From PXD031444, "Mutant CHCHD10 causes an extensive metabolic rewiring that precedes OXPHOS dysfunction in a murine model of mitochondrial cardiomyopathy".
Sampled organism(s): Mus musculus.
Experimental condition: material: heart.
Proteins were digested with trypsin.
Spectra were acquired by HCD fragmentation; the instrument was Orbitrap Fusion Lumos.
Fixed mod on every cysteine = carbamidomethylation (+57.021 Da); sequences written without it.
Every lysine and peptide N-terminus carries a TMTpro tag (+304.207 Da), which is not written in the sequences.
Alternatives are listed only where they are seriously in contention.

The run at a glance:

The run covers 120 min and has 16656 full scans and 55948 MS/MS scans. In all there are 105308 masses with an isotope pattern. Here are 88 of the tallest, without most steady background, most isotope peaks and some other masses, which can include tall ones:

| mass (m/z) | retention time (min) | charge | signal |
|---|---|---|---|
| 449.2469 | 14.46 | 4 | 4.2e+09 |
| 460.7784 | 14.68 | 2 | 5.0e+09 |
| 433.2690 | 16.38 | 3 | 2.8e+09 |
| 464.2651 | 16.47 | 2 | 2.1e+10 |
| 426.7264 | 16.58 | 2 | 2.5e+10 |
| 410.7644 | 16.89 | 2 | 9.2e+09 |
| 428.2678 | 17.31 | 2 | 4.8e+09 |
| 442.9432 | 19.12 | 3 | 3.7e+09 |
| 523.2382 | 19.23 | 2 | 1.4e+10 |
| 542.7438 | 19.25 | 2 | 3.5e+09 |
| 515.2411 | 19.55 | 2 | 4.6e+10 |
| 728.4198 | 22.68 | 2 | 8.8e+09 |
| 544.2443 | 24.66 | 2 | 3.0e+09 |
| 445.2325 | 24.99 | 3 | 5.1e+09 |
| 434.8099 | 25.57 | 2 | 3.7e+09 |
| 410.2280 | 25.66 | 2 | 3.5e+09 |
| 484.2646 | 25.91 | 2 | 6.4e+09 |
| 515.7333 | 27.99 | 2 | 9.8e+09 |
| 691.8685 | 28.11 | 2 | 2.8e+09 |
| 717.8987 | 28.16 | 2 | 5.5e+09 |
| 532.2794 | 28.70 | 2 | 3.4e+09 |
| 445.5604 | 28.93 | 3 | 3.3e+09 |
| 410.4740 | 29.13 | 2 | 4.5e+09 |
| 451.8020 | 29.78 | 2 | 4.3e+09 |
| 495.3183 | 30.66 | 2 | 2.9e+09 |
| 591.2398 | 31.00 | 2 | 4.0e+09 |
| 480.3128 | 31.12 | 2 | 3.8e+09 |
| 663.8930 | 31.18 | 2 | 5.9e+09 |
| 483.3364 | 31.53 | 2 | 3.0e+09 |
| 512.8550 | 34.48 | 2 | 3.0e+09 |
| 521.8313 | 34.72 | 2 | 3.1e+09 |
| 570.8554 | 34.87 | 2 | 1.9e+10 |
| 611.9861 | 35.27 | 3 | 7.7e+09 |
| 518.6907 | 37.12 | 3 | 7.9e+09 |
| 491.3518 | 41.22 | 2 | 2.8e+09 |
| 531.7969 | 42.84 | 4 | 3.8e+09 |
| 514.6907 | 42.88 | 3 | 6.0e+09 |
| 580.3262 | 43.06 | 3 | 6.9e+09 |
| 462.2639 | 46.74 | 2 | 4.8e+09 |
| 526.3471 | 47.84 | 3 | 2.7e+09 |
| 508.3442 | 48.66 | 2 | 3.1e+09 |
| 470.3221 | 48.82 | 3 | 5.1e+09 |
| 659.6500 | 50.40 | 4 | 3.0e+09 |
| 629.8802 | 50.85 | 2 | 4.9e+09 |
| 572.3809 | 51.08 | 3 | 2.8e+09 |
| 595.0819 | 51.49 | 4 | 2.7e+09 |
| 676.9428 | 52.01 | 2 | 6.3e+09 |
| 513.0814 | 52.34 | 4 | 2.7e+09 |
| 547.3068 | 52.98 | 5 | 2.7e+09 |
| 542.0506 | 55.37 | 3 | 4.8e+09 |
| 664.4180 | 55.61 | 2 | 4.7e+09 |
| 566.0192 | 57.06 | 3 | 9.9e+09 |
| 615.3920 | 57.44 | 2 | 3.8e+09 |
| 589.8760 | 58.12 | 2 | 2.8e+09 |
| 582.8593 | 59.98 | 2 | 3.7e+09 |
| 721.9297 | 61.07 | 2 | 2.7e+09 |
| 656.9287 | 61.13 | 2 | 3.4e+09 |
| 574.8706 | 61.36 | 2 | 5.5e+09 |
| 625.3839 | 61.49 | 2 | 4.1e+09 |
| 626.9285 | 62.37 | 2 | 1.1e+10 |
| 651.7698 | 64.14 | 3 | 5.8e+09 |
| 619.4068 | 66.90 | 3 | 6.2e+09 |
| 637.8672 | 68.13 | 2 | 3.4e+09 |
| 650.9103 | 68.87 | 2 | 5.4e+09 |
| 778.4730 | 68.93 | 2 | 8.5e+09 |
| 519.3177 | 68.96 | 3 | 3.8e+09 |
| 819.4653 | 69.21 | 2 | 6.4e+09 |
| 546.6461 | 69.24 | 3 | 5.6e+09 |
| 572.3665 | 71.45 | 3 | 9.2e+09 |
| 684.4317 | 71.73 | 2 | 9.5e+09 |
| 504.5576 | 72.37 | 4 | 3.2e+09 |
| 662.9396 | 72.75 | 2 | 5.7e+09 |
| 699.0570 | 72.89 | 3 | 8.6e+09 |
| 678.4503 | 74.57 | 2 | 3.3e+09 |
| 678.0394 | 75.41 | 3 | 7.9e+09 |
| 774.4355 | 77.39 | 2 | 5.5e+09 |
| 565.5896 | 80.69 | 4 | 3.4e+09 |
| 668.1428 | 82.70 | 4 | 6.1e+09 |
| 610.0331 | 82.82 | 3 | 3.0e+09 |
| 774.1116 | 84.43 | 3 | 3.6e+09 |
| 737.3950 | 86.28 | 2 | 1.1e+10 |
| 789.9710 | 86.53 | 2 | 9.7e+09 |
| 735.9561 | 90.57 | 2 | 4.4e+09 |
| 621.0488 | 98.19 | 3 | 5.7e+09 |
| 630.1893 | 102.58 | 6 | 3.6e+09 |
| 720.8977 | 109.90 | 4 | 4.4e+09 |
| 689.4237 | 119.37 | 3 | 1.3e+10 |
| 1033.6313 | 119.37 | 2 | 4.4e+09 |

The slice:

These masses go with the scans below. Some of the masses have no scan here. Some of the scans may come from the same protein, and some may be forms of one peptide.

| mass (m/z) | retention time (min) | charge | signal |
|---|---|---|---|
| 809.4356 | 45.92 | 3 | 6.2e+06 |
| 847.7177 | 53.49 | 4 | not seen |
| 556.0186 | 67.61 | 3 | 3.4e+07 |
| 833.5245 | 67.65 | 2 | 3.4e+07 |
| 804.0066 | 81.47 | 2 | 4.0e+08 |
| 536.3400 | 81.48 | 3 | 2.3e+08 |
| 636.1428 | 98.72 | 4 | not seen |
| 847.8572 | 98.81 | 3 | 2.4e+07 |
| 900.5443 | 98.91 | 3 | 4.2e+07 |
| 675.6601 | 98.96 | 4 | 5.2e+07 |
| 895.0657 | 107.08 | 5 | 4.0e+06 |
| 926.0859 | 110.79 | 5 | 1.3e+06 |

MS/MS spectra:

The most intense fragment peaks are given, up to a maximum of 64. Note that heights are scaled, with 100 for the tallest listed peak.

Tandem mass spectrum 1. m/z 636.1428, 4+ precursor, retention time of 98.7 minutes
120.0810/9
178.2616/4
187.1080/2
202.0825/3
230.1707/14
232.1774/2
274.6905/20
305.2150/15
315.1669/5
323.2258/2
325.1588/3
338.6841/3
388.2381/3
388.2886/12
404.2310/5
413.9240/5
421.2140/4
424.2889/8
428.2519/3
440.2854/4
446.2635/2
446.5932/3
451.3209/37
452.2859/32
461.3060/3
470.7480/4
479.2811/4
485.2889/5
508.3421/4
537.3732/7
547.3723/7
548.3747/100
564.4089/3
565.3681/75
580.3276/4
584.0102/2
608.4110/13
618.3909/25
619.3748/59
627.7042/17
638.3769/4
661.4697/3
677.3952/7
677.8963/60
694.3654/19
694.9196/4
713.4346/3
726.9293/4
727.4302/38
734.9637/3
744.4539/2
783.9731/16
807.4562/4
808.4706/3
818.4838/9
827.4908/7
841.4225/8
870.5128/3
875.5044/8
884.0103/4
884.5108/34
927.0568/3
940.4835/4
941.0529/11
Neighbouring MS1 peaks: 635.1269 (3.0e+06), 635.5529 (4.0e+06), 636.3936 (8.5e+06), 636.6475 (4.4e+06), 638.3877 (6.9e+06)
Rank 1: SSTNLKDVLSNLIPK
Est. probability: 99%
Close rivals: none
Source protein: Citrate synthase, mitochondrial (Cs, Q9CZU6)
Explained peaks: 451.3209: y1; 548.3747: y2; 274.6905: y2²⁺; 479.2811: b2; 580.3276: b3; 694.3654: b4; 807.4562: b5; 677.8963: b7²⁺; 727.4302: b8²⁺; 783.9731: b9²⁺; 827.4908: b10²⁺; 884.5108: b11²⁺; 941.0529: b12²⁺; 818.4838: b10-H2O²⁺; 875.5044: b11-H2O²⁺; 202.0825: int SN; 315.1669: int LSN; 428.2519: int LSNL; 305.2150: whole tag

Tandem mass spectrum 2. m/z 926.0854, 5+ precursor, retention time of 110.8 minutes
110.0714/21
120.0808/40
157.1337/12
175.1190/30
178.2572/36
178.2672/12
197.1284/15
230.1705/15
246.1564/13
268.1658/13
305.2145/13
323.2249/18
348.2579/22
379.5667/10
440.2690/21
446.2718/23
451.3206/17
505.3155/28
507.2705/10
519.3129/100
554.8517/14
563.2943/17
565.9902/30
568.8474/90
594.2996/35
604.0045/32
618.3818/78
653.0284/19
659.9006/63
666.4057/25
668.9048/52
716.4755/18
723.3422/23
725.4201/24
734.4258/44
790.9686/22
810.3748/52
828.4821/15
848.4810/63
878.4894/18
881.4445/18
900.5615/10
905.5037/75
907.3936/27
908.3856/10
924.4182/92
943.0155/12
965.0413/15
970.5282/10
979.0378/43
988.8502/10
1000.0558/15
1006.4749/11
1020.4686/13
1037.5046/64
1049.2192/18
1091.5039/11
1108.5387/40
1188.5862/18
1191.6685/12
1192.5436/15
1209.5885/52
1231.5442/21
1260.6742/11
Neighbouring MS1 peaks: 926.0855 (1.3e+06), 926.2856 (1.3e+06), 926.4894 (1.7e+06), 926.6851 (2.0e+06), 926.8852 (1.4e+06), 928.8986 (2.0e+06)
Rank 1: RAALPSHVVTMLDNFPTNLHPMSQLSAAITALNSESNFAR
Est. probability: 99%
Close rivals: none
Source protein: Citrate synthase, mitochondrial (Cs, Q9CZU6)
Explained peaks: 175.1190: y1; 246.1564: y2; 507.2705: y4; 594.2996: y5; 723.3422: y6; 810.3748: y7; 924.4182: y8; 1037.5046: y9; 1108.5387: y10; 1209.5885: y11; 716.4755: b4; 900.5615: b6; 519.3129: b7²⁺; 568.8474: b8²⁺; 379.5667: b8³⁺; 618.3818: b9²⁺; 668.9048: b10²⁺; 446.2718: b10³⁺; 734.4258: b11²⁺; 790.9686: b12²⁺; 848.4810: b13²⁺; 565.9902: b13³⁺; 905.5037: b14²⁺; 604.0045: b14³⁺; 979.0378: b15²⁺; 653.0284: b15³⁺; 907.3936: y8-NH3; 1020.4686: y9-NH3; 1091.5039: y10-NH3; 659.9006: b10-H2O²⁺; 725.4201: b11-H2O²⁺; 970.5282: b15-NH3²⁺; 563.2943: int PTNLH; 110.0714: imm H; 120.0808: imm F; 305.2145: whole tag

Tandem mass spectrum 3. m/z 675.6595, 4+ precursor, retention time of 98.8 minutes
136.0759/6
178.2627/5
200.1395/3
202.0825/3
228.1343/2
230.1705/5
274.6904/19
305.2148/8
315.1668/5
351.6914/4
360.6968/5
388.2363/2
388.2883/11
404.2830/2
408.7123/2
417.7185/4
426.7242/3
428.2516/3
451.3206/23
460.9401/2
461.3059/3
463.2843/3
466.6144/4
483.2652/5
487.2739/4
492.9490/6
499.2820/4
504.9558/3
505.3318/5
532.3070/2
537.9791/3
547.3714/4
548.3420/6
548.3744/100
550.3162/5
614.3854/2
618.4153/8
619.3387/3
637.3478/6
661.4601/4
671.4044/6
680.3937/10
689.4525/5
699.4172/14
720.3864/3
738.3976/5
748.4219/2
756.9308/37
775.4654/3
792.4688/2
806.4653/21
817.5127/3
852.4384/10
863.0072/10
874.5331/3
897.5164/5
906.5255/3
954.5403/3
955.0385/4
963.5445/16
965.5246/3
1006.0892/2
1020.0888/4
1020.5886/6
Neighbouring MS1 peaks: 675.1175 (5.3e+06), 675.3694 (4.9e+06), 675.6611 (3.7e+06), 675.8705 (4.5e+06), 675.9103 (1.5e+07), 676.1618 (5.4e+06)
Against scan 1, this peptide measures about 158.07 Da heavier. The peaks in common include that scan's y1, y2 and y2²⁺. Shifted by that mass, divided by the ion's charge: scan 1's b2 to 637.3478 (b4 here), b3 to 738.3976 (b5 here), b4 to 852.4384 (b6 here), b5 to 965.5246 (b7 here), b7²⁺ to 756.9308 (b9²⁺ here).
Rank 1: SASSTNLKDVLSNLIPK
Est. probability: 99%
Close rivals: none
Source protein: Citrate synthase, mitochondrial (Cs, Q9CZU6)
Explained peaks: 451.3206: y1; 548.3744: y2; 274.6904: y2²⁺; 661.4601: y3; 463.2843: b2; 550.3162: b3; 637.3478: b4; 738.3976: b5; 852.4384: b6; 965.5246: b7; 699.4172: b8²⁺; 756.9308: b9²⁺; 806.4653: b10²⁺; 863.0072: b11²⁺; 906.5255: b12²⁺; 963.5445: b13²⁺; 1020.0888: b14²⁺; 532.3070: b3-H2O; 619.3387: b4-H2O; 720.3864: b5-H2O; 748.4219: b9-NH3²⁺; 897.5164: b12-H2O²⁺; 954.5403: b13-H2O²⁺; 955.0385: b13-NH3²⁺; 671.4044: precursor-NH3⁴⁺; 200.1395: int NL-CO; 202.0825: int SN; 228.1343: int NL; 315.1668: int LSN; 428.2516: int LSNL; 775.4654: int NLKD; 305.2148: whole tag; 1020.5886: b14²⁺+i

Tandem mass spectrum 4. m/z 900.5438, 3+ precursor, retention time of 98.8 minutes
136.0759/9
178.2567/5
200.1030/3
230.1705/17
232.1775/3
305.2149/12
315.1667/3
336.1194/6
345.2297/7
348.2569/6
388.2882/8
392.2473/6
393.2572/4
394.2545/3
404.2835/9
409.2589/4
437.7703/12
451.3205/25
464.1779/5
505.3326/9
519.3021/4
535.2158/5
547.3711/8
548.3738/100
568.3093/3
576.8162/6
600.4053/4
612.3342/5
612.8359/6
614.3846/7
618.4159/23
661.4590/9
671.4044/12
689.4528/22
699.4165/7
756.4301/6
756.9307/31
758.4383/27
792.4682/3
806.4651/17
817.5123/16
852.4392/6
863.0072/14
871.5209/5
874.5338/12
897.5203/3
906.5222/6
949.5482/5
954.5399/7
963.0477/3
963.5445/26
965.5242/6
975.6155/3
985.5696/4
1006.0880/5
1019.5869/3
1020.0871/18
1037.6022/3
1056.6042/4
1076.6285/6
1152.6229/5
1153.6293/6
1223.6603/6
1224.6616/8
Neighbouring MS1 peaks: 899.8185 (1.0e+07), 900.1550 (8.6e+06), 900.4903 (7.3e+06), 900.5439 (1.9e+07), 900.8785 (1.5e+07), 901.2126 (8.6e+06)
Same neutral mass as scan 3, in a different charge state and at about the same time. Shared peaks include that scan's b10²⁺, b11²⁺, b12²⁺, b13²⁺, b14²⁺, y1, y2 and y3.
Rank 1: SASSTNLKDVLSNLIPK
Est. probability: 99%
Close rivals: none
Source protein: Citrate synthase, mitochondrial (Cs, Q9CZU6)
Explained peaks: 451.3205: y1; 548.3738: y2; 661.4590: y3; 975.6155: y6; 392.2473: b1; 852.4392: b6; 965.5242: b7; 699.4165: b8²⁺; 756.9307: b9²⁺; 806.4651: b10²⁺; 863.0072: b11²⁺; 906.5222: b12²⁺; 963.5445: b13²⁺; 1020.0871: b14²⁺; 1076.6285: b15²⁺; 897.5203: b12-H2O²⁺; 954.5399: b13-H2O²⁺; 315.1667: int LSN; 305.2149: whole tag

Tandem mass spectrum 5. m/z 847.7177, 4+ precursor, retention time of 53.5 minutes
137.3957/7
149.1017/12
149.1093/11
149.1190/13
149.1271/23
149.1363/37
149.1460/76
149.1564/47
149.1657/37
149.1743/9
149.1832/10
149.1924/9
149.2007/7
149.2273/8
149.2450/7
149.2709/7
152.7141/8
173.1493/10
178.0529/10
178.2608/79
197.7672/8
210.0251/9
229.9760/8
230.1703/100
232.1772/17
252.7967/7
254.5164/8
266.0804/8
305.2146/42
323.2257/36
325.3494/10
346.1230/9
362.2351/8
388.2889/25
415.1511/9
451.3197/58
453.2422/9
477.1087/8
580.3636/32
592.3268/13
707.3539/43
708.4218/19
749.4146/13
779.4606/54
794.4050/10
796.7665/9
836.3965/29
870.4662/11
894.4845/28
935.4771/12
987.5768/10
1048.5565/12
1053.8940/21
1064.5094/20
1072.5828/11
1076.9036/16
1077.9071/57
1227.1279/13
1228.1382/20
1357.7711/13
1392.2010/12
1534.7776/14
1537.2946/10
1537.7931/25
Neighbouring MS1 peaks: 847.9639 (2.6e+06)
Rank 1: GTEDEVEKYSESVKDAQEK
Est. probability: 99%
Close rivals: none
Source protein: Tropomyosin beta chain (Tpm2, P58774)
Explained peaks: 451.3197: y1; 580.3636: y2; 708.4218: y3; 779.4606: y4; 894.4845: y5; 362.2351: b1; 592.3268: b3; 707.3539: b4; 836.3965: b5; 1064.5094: b7; 870.4662: b15³⁺; 346.1230: int TED; 305.2146: whole tag

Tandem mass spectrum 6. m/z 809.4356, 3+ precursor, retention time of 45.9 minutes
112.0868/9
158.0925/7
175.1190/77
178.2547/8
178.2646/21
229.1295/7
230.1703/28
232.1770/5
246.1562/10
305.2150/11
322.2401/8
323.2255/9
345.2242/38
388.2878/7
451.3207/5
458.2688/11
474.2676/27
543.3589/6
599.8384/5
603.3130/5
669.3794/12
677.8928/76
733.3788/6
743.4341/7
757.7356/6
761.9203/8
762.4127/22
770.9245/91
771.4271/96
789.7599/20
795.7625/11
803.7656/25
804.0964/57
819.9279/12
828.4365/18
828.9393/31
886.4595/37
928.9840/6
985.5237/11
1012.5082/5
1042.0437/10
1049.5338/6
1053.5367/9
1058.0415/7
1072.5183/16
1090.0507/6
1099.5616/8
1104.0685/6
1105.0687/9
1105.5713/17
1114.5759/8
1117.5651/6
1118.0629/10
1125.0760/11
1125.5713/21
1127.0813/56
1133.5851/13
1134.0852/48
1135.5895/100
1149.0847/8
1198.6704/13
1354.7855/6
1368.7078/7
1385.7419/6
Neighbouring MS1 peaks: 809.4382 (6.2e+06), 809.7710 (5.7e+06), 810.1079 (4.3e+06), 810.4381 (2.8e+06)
Rank 1: HIAEDSDRKYEEVAR
Est. probability: 99%
Close rivals: none
Source protein: Tropomyosin beta chain (Tpm2, P58774)
Explained peaks: 175.1190: y1; 246.1562: y2; 345.2242: y3; 474.2676: y4; 603.3130: y5; 1198.6704: y7; 599.8384: y7²⁺; 1354.7855: y8; 677.8928: y8²⁺; 1072.5183: b7; 158.0925: y1-NH3; 229.1295: y2-NH3; 669.3794: y8-NH3²⁺; 1118.0629: b14-NH3²⁺; 803.7656: precursor-NH3³⁺; 112.0868: imm R-NH3; 305.2150: whole tag; 804.0964: precursor-NH3³⁺+i

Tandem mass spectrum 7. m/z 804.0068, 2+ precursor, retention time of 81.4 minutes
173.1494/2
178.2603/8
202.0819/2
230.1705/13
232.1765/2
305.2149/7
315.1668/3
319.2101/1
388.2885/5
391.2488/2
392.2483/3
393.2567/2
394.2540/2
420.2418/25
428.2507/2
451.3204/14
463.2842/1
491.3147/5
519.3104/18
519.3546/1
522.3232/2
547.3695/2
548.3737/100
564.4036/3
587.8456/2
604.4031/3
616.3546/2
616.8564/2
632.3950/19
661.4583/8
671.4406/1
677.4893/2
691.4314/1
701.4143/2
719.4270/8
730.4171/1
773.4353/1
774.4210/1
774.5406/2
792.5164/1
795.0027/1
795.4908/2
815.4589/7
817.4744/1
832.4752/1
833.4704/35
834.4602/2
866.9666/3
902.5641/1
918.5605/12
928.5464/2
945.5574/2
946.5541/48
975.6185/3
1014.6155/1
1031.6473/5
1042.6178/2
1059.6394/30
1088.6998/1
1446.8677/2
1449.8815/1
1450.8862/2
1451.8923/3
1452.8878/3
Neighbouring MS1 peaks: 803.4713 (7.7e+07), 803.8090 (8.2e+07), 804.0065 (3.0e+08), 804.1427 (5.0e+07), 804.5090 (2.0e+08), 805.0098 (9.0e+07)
Compared with scan 3, the neutral mass is about 1092.61 Da lighter. Shared peaks include that scan's y1, y2 and y3.
Rank 1: DVLSNLIPK
Est. probability: 99%
Close rivals: none
Source protein: Citrate synthase, mitochondrial (Cs, Q9CZU6)
Explained peaks: 451.3204: y1; 548.3737: y2; 661.4583: y3; 774.5406: y4; 975.6185: y6; 1088.6998: y7; 420.2418: b1; 519.3104: b2; 632.3950: b3; 719.4270: b4; 833.4704: b5; 946.5541: b6; 1059.6394: b7; 701.4143: b4-H2O; 815.4589: b5-H2O; 928.5464: b6-H2O; 1042.6178: b7-NH3; 392.2483: a1; 491.3147: a2; 604.4031: a3; 691.4314: a4; 918.5605: a6; 1031.6473: a7; 795.0027: precursor-H2O²⁺; 795.4908: precursor-NH3²⁺; 202.0819: int SN; 315.1668: int LSN; 428.2507: int LSNL; 305.2149: whole tag

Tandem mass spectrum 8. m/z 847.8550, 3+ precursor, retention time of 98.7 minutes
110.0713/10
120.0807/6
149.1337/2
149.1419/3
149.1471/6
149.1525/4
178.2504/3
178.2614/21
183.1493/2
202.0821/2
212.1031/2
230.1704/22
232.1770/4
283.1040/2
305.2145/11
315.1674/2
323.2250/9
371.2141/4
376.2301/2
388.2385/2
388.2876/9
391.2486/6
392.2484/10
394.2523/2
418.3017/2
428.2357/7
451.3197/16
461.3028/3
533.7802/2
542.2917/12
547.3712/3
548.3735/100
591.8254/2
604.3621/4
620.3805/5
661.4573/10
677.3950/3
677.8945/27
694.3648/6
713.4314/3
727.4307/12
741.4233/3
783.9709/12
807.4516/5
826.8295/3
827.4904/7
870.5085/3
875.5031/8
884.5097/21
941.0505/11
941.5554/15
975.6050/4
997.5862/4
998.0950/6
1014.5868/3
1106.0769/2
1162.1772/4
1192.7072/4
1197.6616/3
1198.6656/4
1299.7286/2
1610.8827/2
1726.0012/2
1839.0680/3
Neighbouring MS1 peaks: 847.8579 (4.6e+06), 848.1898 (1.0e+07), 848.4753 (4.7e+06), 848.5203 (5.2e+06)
The same neutral mass as scan 1, in a different charge state and at about the same time. Shared peaks include that scan's b7²⁺, b8²⁺, b9²⁺, b10²⁺, b11²⁺, b12²⁺, y1 and y2.
Rank 1: SSTNLKDVLSNLIPK
Est. probability: 99%
Close rivals: none
Source protein: Citrate synthase, mitochondrial (Cs, Q9CZU6)
Explained peaks: 451.3197: y1; 548.3735: y2; 661.4573: y3; 392.2484: b1; 694.3648: b4; 807.4516: b5; 620.3805: b6²⁺; 677.8945: b7²⁺; 727.4307: b8²⁺; 783.9709: b9²⁺; 827.4904: b10²⁺; 884.5097: b11²⁺; 941.0505: b12²⁺; 997.5862: b13²⁺; 875.5031: b11-H2O²⁺; 202.0821: int SN; 315.1674: int LSN; 305.2145: whole tag; 941.5554: b12²⁺+i; 998.0950: b13²⁺+i

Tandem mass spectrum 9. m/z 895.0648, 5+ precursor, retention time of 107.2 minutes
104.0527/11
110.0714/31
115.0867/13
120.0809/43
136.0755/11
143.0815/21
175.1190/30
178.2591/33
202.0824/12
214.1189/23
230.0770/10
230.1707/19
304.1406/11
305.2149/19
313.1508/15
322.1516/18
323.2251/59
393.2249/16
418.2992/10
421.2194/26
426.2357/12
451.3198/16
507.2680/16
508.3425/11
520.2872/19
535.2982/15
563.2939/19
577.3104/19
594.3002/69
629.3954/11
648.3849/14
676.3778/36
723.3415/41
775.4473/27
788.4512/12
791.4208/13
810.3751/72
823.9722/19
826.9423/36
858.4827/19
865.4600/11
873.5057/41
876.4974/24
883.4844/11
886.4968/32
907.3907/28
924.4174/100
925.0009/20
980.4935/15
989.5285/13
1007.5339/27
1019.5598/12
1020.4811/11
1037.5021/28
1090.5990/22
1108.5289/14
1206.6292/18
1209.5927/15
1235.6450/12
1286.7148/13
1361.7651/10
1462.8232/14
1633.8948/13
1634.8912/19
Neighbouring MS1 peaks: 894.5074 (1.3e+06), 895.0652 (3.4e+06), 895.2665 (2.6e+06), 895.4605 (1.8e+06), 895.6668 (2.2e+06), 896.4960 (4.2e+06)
Rank 1: AALPSHVVTMLDNFPTNLHPMSQLSAAITALNSESNFAR selected as M+1
Est. probability: 70%
Close rivals: AALPSHVVTMLDN(deam)FPTNLHPMSQLSAAITALNSESNFAR (confidence 5%); AALPSHVVTMLDNFPTN(deam)LHPMSQLSAAITALNSESNFAR (confidence 5%)
Source protein: Citrate synthase, mitochondrial (Cs, Q9CZU6)
Explained peaks, assuming the first: 175.1190: y1; 393.2249: y3; 507.2680: y4; 594.3002: y5; 723.3415: y6; 810.3751: y7; 924.4174: y8; 1037.5021: y9; 1108.5289: y10; 1209.5927: y11; 907.3907: y8-NH3; 1020.4811: y9-NH3; 304.1406: int PSH-H2O; 313.1508: int PTN; 322.1516: int PSH; 421.2194: int PSHV; 426.2357: int PTNL; 520.2872: int PSHVV; 563.2939: int PTNLH; 104.0527: imm M; 110.0714: imm H; 120.0809: imm F; 305.2149: whole tag

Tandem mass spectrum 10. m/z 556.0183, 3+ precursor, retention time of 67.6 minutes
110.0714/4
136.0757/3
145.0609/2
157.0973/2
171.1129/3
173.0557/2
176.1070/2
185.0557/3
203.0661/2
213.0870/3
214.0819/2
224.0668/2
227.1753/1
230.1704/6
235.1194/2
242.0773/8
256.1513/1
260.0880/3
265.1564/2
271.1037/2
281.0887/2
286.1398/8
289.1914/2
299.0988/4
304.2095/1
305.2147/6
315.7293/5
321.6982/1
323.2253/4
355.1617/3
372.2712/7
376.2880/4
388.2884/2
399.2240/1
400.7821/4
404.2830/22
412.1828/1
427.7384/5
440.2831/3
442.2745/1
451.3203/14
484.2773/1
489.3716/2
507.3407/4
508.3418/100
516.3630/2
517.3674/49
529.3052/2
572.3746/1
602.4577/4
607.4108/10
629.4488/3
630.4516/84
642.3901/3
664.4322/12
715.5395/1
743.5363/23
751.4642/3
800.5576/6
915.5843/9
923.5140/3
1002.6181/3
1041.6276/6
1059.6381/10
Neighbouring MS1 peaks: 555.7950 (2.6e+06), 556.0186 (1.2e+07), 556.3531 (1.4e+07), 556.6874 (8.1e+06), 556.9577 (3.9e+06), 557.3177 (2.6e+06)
Rank 1: VIILGDSGVGK
Est. probability: 99%
Close rivals: none
Source protein: Ras-related protein Rab-7a (Rab7a, P51150)
Explained peaks: 451.3203: y1; 508.3418: y2; 607.4108: y3; 304.2095: y3²⁺; 664.4322: y4; 751.4642: y5; 923.5140: y7; 404.2830: b1; 517.3674: b2; 630.4516: b3; 743.5363: b4; 800.5576: b5; 915.5843: b6; 1002.6181: b7; 1059.6381: b8; 1041.6276: b8-H2O; 376.2880: a1; 489.3716: a2; 602.4577: a3; 715.5395: a4; 145.0609: int SG; 157.0973: int GV; 171.1129: int LG; 173.0557: int GD; 185.0557: int DS-H2O; 203.0661: int DS; 227.1753: int II; 242.0773: int GDS-H2O; 260.0880: int GDS; 286.1398: int LGD; 399.2240: int ILGD; 305.2147: whole tag

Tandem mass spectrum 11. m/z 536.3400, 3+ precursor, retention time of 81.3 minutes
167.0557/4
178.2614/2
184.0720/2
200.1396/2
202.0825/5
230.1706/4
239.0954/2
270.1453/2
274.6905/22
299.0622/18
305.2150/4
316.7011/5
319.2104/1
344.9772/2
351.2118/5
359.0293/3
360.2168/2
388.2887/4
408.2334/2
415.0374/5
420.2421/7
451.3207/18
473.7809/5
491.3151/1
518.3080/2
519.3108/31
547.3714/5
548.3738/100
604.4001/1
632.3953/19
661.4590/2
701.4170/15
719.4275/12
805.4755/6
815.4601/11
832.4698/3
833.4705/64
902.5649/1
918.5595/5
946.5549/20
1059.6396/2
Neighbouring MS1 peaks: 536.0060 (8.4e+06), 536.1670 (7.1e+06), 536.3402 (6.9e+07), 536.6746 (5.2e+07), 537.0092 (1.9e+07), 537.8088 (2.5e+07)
Same neutral mass as scan 7, in a different charge state and at about the same time. The peaks in common include scan 7's b3, b4, b5, b6, b7, y1, y2 and y3.
Rank 1: DVLSNLIPK
Est. probability: 99%
Close rivals: none
Source protein: Citrate synthase, mitochondrial (Cs, Q9CZU6)
Explained peaks: 451.3207: y1; 548.3738: y2; 274.6905: y2²⁺; 661.4590: y3; 420.2421: b1; 519.3108: b2; 632.3953: b3; 719.4275: b4; 833.4705: b5; 946.5549: b6; 1059.6396: b7; 701.4170: b4-H2O; 815.4601: b5-H2O; 491.3151: a2; 604.4001: a3; 805.4755: a5; 918.5595: a6; 184.0720: int SN-H2O; 202.0825: int SN; 305.2150: whole tag

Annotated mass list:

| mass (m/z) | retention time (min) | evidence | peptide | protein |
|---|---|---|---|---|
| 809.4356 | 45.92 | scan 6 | HIAEDSDRKYEEVAR | Tpm2 |
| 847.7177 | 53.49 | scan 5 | GTEDEVEKYSESVKDAQEK | Tpm2 |
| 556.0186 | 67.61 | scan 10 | VIILGDSGVGK | Rab7a |
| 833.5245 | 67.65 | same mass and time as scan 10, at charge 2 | VIILGDSGVGK | Rab7a |
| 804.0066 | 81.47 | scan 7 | DVLSNLIPK | Cs |
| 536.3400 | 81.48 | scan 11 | DVLSNLIPK | Cs |
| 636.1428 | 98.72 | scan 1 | SSTNLKDVLSNLIPK | Cs |
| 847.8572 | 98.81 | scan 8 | SSTNLKDVLSNLIPK | Cs |
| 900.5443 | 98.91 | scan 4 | SASSTNLKDVLSNLIPK | Cs |
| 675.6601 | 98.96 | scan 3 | SASSTNLKDVLSNLIPK | Cs |
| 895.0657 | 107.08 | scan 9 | AALPSHVVTMLDNFPTNLHPMSQLSAAITALNSESNFAR selected as M+1 (modification uncertain) | Cs |
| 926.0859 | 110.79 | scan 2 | RAALPSHVVTMLDNFPTNLHPMSQLSAAITALNSESNFAR | Cs |

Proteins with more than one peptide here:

- Scans 1, 2, 3, 4, 7, 8, 9 and 11: 5 peptides of Citrate synthase, mitochondrial (Cs, Q9CZU6). These scans cover residues 27-43 and 144-183 of its 464 residues.
- Scans 5 and 6: 2 peptides of Tropomyosin beta chain (Tpm2, P58774). These scans cover residues 52-70 and 153-167 of its 284 residues.